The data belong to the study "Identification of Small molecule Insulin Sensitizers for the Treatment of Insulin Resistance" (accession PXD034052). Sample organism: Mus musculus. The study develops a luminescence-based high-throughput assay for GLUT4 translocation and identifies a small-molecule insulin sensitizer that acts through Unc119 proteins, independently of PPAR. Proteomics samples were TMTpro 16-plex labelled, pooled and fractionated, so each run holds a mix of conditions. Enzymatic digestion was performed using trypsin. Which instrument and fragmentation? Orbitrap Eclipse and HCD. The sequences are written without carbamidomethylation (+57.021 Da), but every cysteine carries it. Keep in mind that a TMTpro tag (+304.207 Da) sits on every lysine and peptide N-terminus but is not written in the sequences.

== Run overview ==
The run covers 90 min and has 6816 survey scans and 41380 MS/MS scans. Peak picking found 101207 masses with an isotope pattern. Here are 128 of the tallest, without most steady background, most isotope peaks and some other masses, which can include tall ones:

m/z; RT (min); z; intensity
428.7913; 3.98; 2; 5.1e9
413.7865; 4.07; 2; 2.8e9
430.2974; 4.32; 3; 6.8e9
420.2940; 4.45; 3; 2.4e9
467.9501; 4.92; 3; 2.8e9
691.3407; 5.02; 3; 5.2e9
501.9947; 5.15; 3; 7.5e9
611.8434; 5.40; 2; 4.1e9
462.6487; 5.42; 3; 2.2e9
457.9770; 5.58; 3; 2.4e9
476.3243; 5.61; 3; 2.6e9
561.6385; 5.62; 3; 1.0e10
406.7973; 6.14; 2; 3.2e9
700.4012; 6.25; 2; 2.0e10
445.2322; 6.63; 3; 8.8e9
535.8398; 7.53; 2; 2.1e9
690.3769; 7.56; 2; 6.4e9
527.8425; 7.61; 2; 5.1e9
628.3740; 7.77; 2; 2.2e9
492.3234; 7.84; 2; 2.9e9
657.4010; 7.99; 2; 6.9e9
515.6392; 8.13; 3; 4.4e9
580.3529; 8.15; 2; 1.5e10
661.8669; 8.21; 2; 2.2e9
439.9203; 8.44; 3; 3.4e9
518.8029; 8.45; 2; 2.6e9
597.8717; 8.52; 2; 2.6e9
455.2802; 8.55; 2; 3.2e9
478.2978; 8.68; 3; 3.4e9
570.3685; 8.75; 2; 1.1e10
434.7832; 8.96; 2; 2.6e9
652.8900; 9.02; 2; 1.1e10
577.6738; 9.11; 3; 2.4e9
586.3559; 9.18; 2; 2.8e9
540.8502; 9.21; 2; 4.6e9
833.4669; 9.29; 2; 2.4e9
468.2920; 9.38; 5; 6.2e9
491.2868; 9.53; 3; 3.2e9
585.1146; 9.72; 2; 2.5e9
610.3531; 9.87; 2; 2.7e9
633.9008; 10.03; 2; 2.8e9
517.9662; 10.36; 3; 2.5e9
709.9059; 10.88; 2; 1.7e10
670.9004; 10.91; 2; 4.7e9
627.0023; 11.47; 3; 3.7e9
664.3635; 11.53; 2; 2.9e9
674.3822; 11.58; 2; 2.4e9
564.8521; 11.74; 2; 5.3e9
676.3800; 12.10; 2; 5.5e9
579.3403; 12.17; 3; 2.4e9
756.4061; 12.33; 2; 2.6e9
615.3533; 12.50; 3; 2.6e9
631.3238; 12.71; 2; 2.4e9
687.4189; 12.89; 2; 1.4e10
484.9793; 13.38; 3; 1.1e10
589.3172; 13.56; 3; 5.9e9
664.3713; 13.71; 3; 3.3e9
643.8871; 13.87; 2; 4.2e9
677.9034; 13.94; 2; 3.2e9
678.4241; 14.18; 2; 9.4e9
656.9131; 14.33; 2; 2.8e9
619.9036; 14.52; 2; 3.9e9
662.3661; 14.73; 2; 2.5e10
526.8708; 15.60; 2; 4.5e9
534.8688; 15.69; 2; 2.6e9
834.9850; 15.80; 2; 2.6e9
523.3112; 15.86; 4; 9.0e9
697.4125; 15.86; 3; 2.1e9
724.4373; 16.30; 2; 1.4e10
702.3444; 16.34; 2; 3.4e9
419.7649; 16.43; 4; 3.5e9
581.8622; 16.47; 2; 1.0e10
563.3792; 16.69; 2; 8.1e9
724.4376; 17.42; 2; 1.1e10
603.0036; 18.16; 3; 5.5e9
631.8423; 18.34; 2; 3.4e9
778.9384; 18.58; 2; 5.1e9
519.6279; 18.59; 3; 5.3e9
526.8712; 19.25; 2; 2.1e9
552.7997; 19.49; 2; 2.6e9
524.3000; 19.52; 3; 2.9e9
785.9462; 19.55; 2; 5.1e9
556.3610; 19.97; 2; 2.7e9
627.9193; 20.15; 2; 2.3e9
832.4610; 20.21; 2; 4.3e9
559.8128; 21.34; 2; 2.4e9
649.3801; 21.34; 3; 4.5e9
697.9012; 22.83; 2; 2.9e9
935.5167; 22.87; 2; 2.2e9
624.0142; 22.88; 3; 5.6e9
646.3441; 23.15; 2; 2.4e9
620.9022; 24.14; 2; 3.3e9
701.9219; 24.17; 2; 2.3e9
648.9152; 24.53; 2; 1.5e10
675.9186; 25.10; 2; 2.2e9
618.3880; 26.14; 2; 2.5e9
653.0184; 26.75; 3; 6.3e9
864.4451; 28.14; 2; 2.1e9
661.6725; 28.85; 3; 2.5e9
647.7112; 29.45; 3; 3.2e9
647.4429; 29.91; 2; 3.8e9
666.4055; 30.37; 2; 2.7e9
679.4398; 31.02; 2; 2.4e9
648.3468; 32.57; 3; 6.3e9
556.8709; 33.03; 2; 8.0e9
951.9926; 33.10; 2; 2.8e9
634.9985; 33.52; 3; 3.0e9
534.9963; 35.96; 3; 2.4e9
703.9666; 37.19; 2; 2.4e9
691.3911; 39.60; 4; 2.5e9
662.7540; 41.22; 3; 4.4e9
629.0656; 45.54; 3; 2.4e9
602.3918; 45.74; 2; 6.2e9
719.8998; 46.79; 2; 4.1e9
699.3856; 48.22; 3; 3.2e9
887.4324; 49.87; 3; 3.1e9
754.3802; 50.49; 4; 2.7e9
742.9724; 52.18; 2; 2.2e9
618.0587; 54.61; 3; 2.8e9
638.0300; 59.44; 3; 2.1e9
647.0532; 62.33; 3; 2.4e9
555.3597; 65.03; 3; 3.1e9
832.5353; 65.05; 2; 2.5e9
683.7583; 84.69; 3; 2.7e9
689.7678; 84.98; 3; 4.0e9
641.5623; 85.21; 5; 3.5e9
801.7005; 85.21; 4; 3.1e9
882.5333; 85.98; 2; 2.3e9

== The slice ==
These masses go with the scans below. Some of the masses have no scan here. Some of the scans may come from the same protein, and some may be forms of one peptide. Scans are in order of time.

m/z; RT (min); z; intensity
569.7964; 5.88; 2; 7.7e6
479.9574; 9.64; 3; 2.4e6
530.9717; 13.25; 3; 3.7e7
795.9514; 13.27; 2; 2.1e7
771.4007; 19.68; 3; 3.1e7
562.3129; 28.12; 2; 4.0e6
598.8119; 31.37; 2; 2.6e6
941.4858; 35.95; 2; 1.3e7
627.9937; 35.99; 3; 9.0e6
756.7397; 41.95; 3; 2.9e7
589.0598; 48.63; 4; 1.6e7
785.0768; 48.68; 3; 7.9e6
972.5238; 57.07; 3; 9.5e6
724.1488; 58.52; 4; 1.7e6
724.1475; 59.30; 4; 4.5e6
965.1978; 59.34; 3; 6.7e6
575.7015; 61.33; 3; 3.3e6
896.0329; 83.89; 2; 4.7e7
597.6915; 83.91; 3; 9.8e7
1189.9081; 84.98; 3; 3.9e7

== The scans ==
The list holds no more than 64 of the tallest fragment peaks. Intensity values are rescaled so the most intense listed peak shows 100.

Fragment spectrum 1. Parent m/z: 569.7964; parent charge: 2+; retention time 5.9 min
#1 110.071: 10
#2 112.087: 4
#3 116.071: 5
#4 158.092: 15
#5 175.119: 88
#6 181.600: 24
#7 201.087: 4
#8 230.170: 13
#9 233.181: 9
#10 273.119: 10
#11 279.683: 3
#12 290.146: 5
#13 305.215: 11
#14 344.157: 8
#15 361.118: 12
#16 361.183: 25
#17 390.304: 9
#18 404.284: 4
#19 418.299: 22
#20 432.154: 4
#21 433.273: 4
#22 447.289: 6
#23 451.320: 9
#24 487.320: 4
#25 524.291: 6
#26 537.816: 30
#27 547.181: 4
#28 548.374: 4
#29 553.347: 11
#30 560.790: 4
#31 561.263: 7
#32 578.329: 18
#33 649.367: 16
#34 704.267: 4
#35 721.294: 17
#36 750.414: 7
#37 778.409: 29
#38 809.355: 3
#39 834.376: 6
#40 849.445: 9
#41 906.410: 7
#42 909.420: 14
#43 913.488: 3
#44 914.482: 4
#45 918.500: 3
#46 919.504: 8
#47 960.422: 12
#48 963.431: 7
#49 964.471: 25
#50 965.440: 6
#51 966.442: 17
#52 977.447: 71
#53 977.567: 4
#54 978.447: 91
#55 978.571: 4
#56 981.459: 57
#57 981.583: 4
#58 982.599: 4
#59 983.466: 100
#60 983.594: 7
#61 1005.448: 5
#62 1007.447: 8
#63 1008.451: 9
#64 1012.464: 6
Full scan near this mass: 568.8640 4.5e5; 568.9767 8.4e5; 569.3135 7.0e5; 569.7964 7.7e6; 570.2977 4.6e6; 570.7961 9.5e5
Candidate sequences: {"LCAEADR": "confident"}
Fragment matches: y1 (175.119), y2 (290.146), y3 (361.183), y5 (561.263), y6 (721.294), b1 (418.299), b2 (578.329), b3 (649.367), b4 (778.409), b5 (849.445), b6 (964.471), y1-17 (158.092), y2-17 (273.119), y3-17 (344.157), y6-17 (704.267), a1 (390.304), a4 (750.414), precursor-18(2+) (560.790), int CAE (361.118), int CAEA (432.154), immonium R-17 (112.087), tag ion (305.215)

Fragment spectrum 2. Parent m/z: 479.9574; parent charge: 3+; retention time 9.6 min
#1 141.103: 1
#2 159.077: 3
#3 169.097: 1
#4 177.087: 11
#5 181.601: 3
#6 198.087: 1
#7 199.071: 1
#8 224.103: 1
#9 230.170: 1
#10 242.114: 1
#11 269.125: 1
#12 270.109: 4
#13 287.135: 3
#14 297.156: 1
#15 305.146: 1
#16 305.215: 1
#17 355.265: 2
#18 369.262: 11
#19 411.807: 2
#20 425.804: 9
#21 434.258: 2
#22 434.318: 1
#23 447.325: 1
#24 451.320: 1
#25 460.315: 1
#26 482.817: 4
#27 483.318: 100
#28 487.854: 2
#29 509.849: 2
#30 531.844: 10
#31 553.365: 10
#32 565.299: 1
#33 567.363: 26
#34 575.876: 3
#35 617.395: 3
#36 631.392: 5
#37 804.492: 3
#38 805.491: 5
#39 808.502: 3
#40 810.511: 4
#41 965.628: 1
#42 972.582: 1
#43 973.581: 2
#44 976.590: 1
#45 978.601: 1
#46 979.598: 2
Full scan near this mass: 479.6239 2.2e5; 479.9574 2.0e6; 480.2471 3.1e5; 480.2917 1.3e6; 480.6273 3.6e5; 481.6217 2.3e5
Candidate sequences: {"KLDPAQSA": "confident"}
Fragment matches: y2 (177.087), y3 (305.146), b1(2+) (369.262), b2(2+) (425.804), b3 (965.628), b3(2+) (483.318), b4(2+) (531.844), b5(2+) (567.363), b6(2+) (631.392), y2-18 (159.077), y3-18 (287.135), int PA-28 (141.103), int PA (169.097), int PAQ (297.156), tag ion (305.215)

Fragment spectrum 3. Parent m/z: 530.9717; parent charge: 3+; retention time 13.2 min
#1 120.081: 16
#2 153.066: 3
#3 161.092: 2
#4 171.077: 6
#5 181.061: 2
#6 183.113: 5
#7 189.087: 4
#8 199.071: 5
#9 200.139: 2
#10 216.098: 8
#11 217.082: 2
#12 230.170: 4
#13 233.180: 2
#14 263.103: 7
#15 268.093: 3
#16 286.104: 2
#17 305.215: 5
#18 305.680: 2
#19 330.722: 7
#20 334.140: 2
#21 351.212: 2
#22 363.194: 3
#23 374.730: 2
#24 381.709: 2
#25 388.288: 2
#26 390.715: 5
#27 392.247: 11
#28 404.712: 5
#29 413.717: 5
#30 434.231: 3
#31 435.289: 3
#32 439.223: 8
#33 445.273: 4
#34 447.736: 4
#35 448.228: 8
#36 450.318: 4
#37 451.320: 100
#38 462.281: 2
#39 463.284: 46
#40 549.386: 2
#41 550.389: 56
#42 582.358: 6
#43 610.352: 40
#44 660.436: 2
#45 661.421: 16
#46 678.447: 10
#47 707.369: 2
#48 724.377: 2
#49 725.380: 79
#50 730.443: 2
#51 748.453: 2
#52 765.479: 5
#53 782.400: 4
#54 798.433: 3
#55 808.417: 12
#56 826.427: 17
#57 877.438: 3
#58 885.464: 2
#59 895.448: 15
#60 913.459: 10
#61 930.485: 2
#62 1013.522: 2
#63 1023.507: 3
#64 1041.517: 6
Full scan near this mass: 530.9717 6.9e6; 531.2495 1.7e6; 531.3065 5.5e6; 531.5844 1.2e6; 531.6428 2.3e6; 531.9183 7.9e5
Candidate sequences: {"SAFDTSQVK": "confident"}
Fragment matches: y1 (451.320), y2 (550.389), y3 (678.447), y4 (765.479), b1 (392.247), b2 (463.284), b3 (610.352), b4 (725.380), b5 (826.427), b6 (913.459), b7 (1041.517), y3-18 (660.436), y3-17 (661.421), y4-17 (748.453), y4-17(2+) (374.730), b2-18 (445.273), b4-18 (707.369), b5-18 (808.417), b6-18 (895.448), b7-18 (1023.507), a2 (435.289), a3 (582.358), a5 (798.433), a6 (885.464), a7 (1013.522), int TS-28 (161.092), int TS-18 (171.077), int TS (189.087), int DT-18 (199.071), int SQ (216.098), int DT (217.082), int FD (263.103), int AFD (334.140), immonium F (120.081), tag ion (305.215)

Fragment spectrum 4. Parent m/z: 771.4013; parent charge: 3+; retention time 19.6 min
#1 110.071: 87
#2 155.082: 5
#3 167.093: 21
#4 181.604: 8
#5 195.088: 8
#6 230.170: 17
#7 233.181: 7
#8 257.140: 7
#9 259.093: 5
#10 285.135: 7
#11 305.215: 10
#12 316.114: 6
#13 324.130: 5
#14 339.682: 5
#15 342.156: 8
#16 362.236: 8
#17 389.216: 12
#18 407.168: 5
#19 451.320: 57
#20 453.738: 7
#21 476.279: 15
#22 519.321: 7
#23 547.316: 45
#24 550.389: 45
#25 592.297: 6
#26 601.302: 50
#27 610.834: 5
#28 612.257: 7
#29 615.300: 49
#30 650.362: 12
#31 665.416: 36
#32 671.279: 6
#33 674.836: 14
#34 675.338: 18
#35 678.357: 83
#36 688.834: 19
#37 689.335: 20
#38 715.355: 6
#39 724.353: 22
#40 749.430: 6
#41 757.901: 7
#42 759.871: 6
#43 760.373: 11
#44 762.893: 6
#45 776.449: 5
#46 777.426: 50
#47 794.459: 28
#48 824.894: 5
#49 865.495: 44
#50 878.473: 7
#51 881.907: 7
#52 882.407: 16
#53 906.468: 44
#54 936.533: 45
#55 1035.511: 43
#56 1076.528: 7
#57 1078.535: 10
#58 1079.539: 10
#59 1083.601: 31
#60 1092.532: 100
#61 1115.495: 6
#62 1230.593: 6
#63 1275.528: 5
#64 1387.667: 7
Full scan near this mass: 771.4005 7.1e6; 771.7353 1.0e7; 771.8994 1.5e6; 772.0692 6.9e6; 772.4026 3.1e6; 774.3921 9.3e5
Candidate sequences: {"GNAMVEEGHFAAEDVK": "confident"}
Fragment matches: y1 (451.320), y2 (550.389), y3 (665.416), y4 (794.459), y5 (865.495), y6 (936.533), y7 (1083.601), y8(2+) (610.834), b1 (362.236), b2 (476.279), b3 (547.316), b4 (678.357), b5 (777.426), b6 (906.468), b7 (1035.511), b8 (1092.532), b9(2+) (615.300), b10(2+) (688.834), b11(2+) (724.353), b12(2+) (759.871), b14(2+) (881.907), y4-18 (776.449), y4-17(2+) (389.216), a3 (519.321), a4 (650.362), a5 (749.430), a6 (878.473), int GH-28 (167.093), int GH (195.088), int HF-28 (257.140), int EE (259.093), int HF (285.135), int EEG (316.114), int EGH (324.130), int GHF (342.156), immonium H (110.071), tag ion (305.215), b10(2+) isotope (689.335), b12(2+) isotope (760.373)

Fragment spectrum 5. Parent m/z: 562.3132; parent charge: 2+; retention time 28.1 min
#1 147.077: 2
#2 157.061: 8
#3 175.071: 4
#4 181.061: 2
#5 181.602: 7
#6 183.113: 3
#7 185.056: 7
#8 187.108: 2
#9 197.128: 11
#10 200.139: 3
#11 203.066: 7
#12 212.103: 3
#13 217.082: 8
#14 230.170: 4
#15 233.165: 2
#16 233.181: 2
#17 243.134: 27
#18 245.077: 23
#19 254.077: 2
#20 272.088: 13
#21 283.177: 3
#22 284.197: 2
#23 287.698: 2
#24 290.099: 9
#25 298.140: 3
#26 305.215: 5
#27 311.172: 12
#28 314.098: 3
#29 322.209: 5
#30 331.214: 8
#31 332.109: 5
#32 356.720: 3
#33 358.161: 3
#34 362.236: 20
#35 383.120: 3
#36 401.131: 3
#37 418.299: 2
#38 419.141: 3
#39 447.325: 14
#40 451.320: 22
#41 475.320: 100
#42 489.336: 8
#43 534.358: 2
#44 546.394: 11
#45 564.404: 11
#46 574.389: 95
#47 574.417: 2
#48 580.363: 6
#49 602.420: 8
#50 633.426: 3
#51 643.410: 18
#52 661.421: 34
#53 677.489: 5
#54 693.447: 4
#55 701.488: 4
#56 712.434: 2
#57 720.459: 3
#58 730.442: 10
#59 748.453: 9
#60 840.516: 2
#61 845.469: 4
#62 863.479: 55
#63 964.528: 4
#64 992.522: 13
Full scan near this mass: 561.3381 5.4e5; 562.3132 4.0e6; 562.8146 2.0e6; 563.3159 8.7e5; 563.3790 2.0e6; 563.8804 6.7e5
Candidate sequences: {"GLVSSDEL": "confident"}
Fragment matches: b1 (362.236), b2 (475.320), b3 (574.389), b4 (661.421), b5 (748.453), b6 (863.479), b7 (992.522), y2-18 (243.134), y3-18 (358.161), b4-18 (643.410), b5-18 (730.442), b6-18 (845.469), a2 (447.325), a3 (546.394), a4 (633.426), a5 (720.459), a7 (964.528), int SS-28 (147.077), int SS-18 (157.061), int SS (175.071), int SD-18 (185.056), int VS (187.108), int SD (203.066), int DE-28 (217.082), int DE (245.077), int SSD-18 (272.088), int SSD (290.099), int SDE-18 (314.098), int SDE (332.109), int SSDE (419.141), tag ion (305.215)

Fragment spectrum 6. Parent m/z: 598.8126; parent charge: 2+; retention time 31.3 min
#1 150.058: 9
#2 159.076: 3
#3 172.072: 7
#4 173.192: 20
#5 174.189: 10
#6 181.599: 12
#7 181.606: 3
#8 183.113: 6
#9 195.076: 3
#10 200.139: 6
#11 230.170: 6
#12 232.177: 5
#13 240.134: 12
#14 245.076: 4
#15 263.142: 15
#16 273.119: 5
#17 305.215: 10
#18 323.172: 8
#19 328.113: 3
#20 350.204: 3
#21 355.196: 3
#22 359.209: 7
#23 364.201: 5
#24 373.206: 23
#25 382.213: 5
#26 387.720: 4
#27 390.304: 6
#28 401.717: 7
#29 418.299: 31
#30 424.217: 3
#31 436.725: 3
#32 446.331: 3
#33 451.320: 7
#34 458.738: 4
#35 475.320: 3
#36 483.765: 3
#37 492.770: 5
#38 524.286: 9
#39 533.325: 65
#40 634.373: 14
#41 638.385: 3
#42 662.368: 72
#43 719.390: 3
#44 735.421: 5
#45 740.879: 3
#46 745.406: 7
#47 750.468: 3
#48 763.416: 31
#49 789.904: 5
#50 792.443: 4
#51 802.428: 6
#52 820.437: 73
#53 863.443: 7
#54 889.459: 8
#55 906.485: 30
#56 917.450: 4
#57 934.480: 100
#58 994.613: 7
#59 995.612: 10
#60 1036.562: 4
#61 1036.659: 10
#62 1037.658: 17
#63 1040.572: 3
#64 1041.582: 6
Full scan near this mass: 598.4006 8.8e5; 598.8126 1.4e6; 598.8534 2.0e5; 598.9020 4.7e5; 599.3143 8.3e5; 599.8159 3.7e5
Candidate sequences: {"LDETGNLM": "confident"}
Fragment matches: y1 (150.058), y2 (263.142), b1 (418.299), b2 (533.325), b3 (662.368), b4 (763.416), b5 (820.437), b6 (934.480), b4-18 (745.406), b5-18 (802.428), b6-17 (917.450), a1 (390.304), a3 (634.373), a4 (735.421), a5 (792.443), a6 (906.485), int TG (159.076), int GN (172.072), int DE (245.076), int TGN (273.119), tag ion (305.215)

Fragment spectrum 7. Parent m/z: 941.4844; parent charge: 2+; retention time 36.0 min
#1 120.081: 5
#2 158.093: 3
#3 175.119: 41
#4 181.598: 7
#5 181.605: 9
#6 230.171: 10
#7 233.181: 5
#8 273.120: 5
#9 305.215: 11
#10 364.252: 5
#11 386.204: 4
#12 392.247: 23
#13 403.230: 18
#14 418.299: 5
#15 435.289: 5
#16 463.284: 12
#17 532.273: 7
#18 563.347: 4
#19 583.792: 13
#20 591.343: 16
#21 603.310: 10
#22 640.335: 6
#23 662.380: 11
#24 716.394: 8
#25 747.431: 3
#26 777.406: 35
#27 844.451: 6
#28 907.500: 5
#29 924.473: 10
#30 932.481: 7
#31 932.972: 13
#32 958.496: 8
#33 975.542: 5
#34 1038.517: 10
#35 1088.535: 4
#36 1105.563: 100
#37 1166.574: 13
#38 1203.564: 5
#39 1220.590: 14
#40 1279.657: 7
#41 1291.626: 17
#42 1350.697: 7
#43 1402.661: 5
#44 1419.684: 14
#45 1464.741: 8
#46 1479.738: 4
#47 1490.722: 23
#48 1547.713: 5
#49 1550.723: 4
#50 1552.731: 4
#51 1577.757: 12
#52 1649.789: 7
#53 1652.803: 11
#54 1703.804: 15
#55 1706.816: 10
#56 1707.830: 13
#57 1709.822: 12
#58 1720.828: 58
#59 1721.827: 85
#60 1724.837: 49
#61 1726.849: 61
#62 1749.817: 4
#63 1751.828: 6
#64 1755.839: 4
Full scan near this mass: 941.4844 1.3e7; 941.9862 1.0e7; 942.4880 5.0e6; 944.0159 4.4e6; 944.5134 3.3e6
Candidate sequences: {"SAQADFNQLAELDR": "confident"}
Fragment matches: y1 (175.119), y3 (403.230), y4 (532.273), y5 (603.310), y6 (716.394), y7 (844.451), y8 (958.496), y9 (1105.563), y10 (1220.590), y11 (1291.626), y12 (1419.684), y13 (1490.722), b1 (392.247), b2 (463.284), b3 (591.343), b4 (662.380), b5 (777.406), b6 (924.473), b7 (1038.517), b8 (1166.574), b9 (1279.657), b10 (1350.697), b11 (1479.738), y1-17 (158.093), y2-17 (273.120), y3-17 (386.204), y9-17 (1088.535), y10-17 (1203.564), y12-17 (1402.661), a1 (364.252), a2 (435.289), a3 (563.347), precursor-18(2+) (932.481), precursor-17(2+) (932.972), immonium F (120.081), tag ion (305.215)

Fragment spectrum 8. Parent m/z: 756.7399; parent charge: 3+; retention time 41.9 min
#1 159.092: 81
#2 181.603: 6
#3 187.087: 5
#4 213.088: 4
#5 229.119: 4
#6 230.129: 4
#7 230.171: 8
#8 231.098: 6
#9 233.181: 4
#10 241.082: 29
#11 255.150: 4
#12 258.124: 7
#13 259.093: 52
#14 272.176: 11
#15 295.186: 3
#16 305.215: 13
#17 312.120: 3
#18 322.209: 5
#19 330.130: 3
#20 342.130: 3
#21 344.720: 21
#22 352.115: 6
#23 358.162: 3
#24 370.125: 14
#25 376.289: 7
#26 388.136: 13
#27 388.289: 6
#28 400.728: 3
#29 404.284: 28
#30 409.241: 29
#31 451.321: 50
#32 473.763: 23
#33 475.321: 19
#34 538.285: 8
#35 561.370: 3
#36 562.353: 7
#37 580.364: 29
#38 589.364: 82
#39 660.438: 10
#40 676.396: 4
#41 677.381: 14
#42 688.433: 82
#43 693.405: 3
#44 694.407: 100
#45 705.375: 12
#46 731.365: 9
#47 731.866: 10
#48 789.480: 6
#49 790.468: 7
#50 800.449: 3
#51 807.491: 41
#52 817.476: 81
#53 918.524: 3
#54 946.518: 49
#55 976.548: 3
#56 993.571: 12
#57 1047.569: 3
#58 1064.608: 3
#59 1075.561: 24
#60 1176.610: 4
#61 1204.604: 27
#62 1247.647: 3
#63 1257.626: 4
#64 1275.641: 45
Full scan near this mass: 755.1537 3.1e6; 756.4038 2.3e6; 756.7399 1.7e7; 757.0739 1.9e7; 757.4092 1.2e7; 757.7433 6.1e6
Candidate sequences: {"VANVEEEEAWINEK": "confident"}
Fragment matches: y1 (451.321), y2 (580.364), y3 (694.407), y4 (807.491), y5 (993.571), y6 (1064.608), b1 (404.284), b2 (475.321), b3 (589.364), b4 (688.433), b5 (817.476), b6 (946.518), b7 (1075.561), b8 (1204.604), b9 (1275.641), y2-18 (562.353), y3-18 (676.396), y3-17 (677.381), y4-18 (789.480), y4-17 (790.468), y5-17 (976.548), b5-17 (800.449), b9-18 (1257.626), a1 (376.289), a3 (561.370), a4 (660.438), a6 (918.524), a7 (1047.569), a8 (1176.610), a9 (1247.647), int VE (229.119), int AW-28 (230.129), int EE-28 (231.098), int EE-18 (241.082), int AW (258.124), int EE (259.093), int EEA-18 (312.120), int EEA (330.130), int VEE (358.162), int EEE-18 (370.125), int EEE (388.136), immonium W (159.092), tag ion (305.215)

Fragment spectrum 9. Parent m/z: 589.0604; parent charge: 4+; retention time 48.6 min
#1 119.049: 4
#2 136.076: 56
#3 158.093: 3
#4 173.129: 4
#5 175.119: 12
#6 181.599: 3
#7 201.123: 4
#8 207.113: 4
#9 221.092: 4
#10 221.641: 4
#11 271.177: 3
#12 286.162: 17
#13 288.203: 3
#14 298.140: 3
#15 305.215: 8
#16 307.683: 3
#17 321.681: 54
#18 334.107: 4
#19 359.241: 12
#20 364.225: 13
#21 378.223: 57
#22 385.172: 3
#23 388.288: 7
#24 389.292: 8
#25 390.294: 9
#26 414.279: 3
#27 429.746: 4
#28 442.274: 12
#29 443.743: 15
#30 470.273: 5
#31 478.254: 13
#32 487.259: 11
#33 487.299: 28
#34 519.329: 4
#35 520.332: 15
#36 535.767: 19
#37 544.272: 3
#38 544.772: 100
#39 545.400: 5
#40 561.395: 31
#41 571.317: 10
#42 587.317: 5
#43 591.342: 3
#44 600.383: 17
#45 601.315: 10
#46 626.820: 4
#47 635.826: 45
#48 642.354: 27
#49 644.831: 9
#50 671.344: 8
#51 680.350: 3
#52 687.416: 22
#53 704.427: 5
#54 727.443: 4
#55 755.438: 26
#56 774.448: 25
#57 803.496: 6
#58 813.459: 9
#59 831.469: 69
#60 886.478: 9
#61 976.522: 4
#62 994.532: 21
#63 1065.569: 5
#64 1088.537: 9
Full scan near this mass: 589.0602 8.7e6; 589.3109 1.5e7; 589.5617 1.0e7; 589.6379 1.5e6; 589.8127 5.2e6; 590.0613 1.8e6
Candidate sequences: {"HEALMSDLSAYGSSIQALR": "confident"}
Fragment matches: y1 (175.119), y2 (288.203), y3 (359.241), y4 (487.299), y5 (600.383), y6 (687.416), y7 (774.448), y8 (831.469), y9 (994.532), y10 (1065.569), b1 (442.274), b1(2+) (221.641), b2 (571.317), b2(2+) (286.162), b3 (642.354), b3(2+) (321.681), b4 (755.438), b4(2+) (378.223), b5 (886.478), b5(2+) (443.743), b6(2+) (487.259), b7 (1088.537), b7(2+) (544.772), b8(2+) (601.315), b9(2+) (644.831), b10(2+) (680.350), y1-17 (158.093), y2-17 (271.177), y4-17 (470.273), y8-18 (813.459), y9-18 (976.522), b6-18(2+) (478.254), b7-18(2+) (535.767), b9-18(2+) (635.826), b10-18(2+) (671.344), a1 (414.279), a4 (727.443), int LS-28 (173.129), int LS (201.123), int YG (221.092), int MSD (334.107), immonium Y (136.076), tag ion (305.215)

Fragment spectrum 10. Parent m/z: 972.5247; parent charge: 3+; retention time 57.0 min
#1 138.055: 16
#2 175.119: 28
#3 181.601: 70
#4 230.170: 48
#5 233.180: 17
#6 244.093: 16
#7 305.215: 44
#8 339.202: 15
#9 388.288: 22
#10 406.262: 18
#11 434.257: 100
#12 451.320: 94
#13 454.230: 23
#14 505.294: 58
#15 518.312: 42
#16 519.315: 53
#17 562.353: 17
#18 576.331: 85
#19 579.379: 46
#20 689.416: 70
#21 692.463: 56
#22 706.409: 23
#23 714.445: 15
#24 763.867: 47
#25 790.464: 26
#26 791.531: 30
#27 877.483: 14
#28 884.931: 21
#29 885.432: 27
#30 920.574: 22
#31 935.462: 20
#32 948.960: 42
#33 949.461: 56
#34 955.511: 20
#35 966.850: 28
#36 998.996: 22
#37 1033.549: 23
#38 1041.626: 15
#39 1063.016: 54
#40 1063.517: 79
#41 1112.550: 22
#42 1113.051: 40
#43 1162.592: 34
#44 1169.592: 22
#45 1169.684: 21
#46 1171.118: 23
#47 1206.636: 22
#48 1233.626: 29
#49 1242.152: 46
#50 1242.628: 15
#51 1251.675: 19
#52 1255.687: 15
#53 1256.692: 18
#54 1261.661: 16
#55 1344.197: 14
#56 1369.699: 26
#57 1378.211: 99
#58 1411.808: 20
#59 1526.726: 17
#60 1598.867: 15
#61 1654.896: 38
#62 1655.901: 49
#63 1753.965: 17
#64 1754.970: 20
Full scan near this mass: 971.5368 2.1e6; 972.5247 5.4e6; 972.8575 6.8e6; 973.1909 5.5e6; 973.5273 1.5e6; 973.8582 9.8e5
Candidate sequences: unassigned

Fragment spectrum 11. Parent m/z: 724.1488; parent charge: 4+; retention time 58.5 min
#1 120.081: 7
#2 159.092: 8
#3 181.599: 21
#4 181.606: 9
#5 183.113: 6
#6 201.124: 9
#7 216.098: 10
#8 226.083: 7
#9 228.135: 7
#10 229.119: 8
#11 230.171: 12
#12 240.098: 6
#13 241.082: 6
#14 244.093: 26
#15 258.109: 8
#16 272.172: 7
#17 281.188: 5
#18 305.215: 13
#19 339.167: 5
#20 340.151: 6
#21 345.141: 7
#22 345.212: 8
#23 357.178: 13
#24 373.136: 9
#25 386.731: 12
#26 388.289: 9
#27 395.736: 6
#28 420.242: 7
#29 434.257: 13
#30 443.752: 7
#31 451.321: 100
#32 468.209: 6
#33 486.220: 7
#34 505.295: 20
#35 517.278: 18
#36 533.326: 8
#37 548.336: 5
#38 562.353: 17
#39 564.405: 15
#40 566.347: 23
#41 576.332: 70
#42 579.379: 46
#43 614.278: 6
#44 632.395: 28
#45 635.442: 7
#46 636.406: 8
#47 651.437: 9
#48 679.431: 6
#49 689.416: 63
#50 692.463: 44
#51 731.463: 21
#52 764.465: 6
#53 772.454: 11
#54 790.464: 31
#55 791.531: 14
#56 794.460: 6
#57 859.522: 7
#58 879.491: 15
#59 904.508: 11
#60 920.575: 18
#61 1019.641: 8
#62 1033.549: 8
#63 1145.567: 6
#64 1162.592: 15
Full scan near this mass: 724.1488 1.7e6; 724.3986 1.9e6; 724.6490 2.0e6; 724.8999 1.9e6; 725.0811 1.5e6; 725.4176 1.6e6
Candidate sequences: {"EAALTNEEVGADLEQVEVLQK": "confident"}
Fragment matches: y1 (451.321), y2 (579.379), y3 (692.463), y4 (791.531), y5 (920.575), y6 (1019.641), b1 (434.257), b2 (505.295), b3 (576.332), b4 (689.416), b5 (790.464), b6 (904.508), b7 (1033.549), b8 (1162.592), y2-17 (562.353), b5-18 (772.454), b8-17 (1145.567), a3 (548.336), int EV-28 (201.124), int TN (216.098), int NE-18 (226.083), int QV (228.135), int EV (229.119), int EQ-18 (240.098), int NE (244.093), int EQ (258.109), int EQV-18 (339.167), int TNE (345.141), int EQV (357.178), int NEE (373.136), int DLEQ (486.220), tag ion (305.215)

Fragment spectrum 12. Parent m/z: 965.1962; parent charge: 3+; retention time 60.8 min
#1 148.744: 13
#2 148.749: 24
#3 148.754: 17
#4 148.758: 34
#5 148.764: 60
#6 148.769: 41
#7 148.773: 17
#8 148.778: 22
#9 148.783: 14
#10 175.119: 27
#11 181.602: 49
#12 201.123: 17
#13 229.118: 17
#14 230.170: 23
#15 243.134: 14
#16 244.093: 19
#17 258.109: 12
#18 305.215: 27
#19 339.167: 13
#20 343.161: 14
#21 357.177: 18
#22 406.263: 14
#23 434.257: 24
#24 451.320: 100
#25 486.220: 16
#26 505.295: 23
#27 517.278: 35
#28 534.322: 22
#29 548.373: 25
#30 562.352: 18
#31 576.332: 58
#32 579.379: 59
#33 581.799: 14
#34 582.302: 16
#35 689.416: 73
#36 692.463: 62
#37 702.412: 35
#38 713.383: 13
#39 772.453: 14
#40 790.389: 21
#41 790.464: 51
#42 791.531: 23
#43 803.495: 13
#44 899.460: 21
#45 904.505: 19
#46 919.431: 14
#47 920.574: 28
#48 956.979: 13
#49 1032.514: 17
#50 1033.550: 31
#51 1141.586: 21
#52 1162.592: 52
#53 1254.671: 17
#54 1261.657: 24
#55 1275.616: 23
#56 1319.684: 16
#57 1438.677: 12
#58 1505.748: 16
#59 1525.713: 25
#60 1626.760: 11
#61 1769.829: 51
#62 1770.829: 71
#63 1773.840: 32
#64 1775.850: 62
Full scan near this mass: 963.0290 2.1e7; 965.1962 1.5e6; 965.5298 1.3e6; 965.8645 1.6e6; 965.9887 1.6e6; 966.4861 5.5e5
Same neutral mass as scan 11, in a different charge state, but 2 min later. Shared peaks include scan 11's b6, b7, b8, y1, y2, y3, y4 and y5.
Candidate sequences: {"EAALTNEEVGADLEQVEVLQK": "confident"}
Fragment matches: y1 (451.320), y2 (579.379), y3 (692.463), y4 (791.531), y5 (920.574), b1 (434.257), b2 (505.295), b3 (576.332), b4 (689.416), b5 (790.464), b6 (904.505), b7 (1033.550), b8 (1162.592), b9 (1261.657), y2-17 (562.352), b5-18 (772.453), a1 (406.263), int GAD (244.093), int EQV-18 (339.167), int VGAD (343.161), int EQV (357.177), int DLEQ (486.220), tag ion (305.215)

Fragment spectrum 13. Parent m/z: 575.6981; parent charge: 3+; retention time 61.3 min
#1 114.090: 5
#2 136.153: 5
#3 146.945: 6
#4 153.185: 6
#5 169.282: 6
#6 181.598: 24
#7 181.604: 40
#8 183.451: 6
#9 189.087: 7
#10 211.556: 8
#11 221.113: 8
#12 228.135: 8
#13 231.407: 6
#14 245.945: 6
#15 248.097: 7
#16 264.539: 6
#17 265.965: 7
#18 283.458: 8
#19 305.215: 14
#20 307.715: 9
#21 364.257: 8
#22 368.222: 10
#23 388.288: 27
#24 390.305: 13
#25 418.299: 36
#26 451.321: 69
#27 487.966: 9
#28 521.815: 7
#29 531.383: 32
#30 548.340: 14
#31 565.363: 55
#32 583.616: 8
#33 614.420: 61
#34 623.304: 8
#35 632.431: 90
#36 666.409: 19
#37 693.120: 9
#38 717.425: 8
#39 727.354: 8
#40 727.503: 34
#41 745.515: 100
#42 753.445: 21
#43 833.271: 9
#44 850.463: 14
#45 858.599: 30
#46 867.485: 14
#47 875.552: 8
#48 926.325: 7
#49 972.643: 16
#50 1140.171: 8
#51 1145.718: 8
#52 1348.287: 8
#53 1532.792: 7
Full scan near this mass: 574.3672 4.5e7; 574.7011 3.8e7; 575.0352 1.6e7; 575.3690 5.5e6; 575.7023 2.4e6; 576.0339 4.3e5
Candidate sequences: {"ILTLLNSTNK": "confident"}
Fragment matches: y1 (451.321), y2 (565.363), y3 (666.409), y4 (753.445), y5 (867.485), b1 (418.299), b2 (531.383), b3 (632.431), b4 (745.515), b5 (858.599), b6 (972.643), y2-17 (548.340), y4-18(2+) (368.222), y5-17 (850.463), b3-18 (614.420), b4-18 (727.503), a1 (390.305), int ST (189.087), int LN (228.135), tag ion (305.215)

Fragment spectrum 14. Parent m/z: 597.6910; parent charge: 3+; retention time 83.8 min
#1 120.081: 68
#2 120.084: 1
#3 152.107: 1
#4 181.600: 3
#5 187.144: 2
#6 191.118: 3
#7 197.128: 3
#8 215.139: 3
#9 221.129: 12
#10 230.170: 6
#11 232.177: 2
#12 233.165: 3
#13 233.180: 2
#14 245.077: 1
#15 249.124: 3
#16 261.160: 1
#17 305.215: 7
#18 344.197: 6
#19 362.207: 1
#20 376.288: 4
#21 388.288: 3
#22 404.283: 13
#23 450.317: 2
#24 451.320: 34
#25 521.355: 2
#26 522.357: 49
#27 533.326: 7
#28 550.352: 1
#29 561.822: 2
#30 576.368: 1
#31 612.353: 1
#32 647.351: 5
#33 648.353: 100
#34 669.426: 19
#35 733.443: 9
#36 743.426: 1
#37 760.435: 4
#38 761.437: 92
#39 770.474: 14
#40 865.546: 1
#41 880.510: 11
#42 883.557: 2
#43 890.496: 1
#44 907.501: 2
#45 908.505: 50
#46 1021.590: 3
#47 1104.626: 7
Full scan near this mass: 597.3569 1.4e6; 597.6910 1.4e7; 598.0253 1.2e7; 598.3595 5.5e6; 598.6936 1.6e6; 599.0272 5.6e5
Candidate sequences: {"VEDLFLTFAK": "confident"}
Fragment matches: y1 (451.320), y2 (522.357), y3 (669.426), y4 (770.474), y5 (883.557), b1 (404.283), b2 (533.326), b3 (648.353), b4 (761.437), b5 (908.505), b6 (1021.590), y5-18 (865.546), b4-18 (743.426), b5-18 (890.496), b7-18 (1104.626), a1 (376.288), a4 (733.443), a5 (880.510), int LT-28 (187.144), int LT-18 (197.128), int LT (215.139), int TF-28 (221.129), int LF-28 (233.165), int ED (245.077), int TF (249.124), int LF (261.160), int FLT-18 (344.197), int FLT (362.207), immonium F (120.081), tag ion (305.215)

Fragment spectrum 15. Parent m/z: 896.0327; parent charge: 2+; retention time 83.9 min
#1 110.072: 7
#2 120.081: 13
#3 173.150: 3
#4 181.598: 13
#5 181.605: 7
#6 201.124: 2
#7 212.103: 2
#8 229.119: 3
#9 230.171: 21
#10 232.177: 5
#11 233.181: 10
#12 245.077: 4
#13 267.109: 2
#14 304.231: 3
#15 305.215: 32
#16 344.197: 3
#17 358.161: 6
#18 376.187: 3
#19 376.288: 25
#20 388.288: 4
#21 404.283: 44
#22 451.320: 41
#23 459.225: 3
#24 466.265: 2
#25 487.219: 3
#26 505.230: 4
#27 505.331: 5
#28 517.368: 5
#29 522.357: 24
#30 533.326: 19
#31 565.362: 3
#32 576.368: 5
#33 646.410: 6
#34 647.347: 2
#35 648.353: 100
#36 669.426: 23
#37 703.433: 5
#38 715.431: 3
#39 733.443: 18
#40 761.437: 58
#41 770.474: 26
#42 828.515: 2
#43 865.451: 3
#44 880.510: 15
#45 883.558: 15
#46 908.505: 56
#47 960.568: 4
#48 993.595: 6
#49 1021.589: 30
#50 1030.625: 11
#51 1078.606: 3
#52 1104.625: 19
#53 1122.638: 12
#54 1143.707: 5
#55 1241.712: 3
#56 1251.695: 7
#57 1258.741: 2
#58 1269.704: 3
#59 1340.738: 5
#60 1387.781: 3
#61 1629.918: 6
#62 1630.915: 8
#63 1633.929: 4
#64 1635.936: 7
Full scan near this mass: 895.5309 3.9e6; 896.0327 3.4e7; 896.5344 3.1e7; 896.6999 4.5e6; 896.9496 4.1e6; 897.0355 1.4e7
The same neutral mass as scan 14, at another charge and at about the same time. Shared peaks include scan 14's b4, b5, b6, y1, y2, y3, y4 and y5.
Candidate sequences: {"VEDLFLTFAK": "confident"}
Fragment matches: y1 (451.320), y2 (522.357), y3 (669.426), y4 (770.474), y5 (883.558), y6 (1030.625), y7 (1143.707), y8 (1258.741), y9 (1387.781), b1 (404.283), b2 (533.326), b3 (648.353), b4 (761.437), b5 (908.505), b6 (1021.589), b7 (1122.638), b8 (1269.704), b9 (1340.738), y8-17 (1241.712), b7-18 (1104.625), b8-18 (1251.695), a1 (376.288), a2 (505.331), a4 (733.443), a5 (880.510), a6 (993.595), int DL-28 (201.124), int DL (229.119), int ED (245.077), int EDL (358.161), int DLF (376.187), int EDLF (505.230), immonium F (120.081), tag ion (305.215)

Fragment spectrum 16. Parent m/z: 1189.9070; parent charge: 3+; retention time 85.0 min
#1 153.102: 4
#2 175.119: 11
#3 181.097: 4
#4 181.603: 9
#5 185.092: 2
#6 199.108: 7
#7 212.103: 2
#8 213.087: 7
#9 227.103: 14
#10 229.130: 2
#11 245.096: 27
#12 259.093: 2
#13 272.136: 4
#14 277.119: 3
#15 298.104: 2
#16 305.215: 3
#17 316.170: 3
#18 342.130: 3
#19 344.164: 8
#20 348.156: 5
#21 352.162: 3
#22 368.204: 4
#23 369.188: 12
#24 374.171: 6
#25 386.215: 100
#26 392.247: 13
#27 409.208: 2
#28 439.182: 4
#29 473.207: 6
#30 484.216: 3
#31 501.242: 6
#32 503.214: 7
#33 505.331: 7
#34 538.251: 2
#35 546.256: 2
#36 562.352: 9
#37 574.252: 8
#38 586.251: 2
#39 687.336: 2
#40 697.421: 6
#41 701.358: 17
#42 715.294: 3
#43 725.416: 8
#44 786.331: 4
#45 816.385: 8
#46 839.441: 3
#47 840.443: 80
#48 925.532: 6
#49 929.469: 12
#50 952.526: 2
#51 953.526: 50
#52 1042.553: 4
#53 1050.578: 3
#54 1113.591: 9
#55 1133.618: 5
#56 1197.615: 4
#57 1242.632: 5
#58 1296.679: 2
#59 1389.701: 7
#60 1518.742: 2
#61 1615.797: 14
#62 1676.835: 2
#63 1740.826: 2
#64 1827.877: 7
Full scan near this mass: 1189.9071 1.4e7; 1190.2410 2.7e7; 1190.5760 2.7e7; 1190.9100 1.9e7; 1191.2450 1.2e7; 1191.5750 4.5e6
Candidate sequences: {"SLGYDLPM[+15.9949]VEEGEPDPEFEAILDTVDPNR": "confident"}
Fragment matches: y1 (175.119), y3 (386.215), y4 (501.242), y6 (701.358), y7 (816.385), y8 (929.469), y9 (1042.553), y10 (1113.591), y11 (1242.632), y12 (1389.701), y13 (1518.742), y14 (1615.797), y16 (1827.877), b1 (392.247), b2 (505.331), b3 (562.352), b4 (725.416), b5 (840.443), b6 (953.526), b7 (1050.578), b8 (1197.615), b9 (1296.679), b13 (1740.826), y2-17 (272.136), y3-18 (368.204), y3-17 (369.188), y4-17 (484.216), b8-64 (1133.618), b13-64 (1676.835), a4 (697.421), a6 (925.532), int PD-28 (185.092), int EP-28 (199.108), int PN (212.103), int PD (213.087), int EP (227.103), int PM[+15.9949] (245.096), int EE (259.093), int EF (277.119), int EPD (342.130), int PM[+15.9949]V (344.164), int FEA (348.156), int PEF (374.171), int EPDP (439.182), int DLPM[+15.9949] (473.207), int PEFE (503.214), int PEFEA (574.252), int PDPEF (586.251), int PEFEAI (687.336), int PDPEFE (715.294), tag ion (305.215)

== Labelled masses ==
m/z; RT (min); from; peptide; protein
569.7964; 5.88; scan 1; LCAEADR; Sptan1
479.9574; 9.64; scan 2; KLDPAQSA; Sptan1
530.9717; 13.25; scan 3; SAFDTSQVK; Sptan1
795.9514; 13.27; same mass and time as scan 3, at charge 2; SAFDTSQVK; Sptan1
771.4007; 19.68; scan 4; GNAMVEEGHFAAEDVK; Sptan1
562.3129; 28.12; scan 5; GLVSSDEL; Sptan1
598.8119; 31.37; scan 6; LDETGNLM; Sptan1
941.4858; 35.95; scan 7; SAQADFNQLAELDR; Sptan1
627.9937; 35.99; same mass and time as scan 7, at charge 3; SAQADFNQLAELDR; Sptan1
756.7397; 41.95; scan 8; VANVEEEEAWINEK; Sptan1
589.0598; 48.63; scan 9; HEALMSDLSAYGSSIQALR; Sptan1
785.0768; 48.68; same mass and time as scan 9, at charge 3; HEALMSDLSAYGSSIQALR; Sptan1
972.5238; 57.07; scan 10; unlabelled; -
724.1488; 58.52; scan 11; EAALTNEEVGADLEQVEVLQK; Sptan1
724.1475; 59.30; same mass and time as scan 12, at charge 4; EAALTNEEVGADLEQVEVLQK; Sptan1
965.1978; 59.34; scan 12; EAALTNEEVGADLEQVEVLQK; Sptan1
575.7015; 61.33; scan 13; ILTLLNSTNK; Sptan1
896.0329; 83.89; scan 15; VEDLFLTFAK; Sptan1
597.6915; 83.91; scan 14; VEDLFLTFAK; Sptan1
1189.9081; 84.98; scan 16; SLGYDLPM[+15.9949]VEEGEPDPEFEAILDTVDPNR; Sptan1

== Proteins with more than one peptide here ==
- Scans 1, 2, 3, 4, 5, 6, 7, 8, 9, 11, 12, 13, 14, 15 and 16: 13 peptides of Spectrin alpha chain, non-erythrocytic 1 (Sptan1, P16546). These scans cover residues 102-109, 314-320, 847-862, 932-950, 993-1002, 1023-1030, 1111-1131, 1360-1367, 1728-1736, 1876-1889, 2089-2098, 2142-2155 and 2354-2382 of its 2472 residues.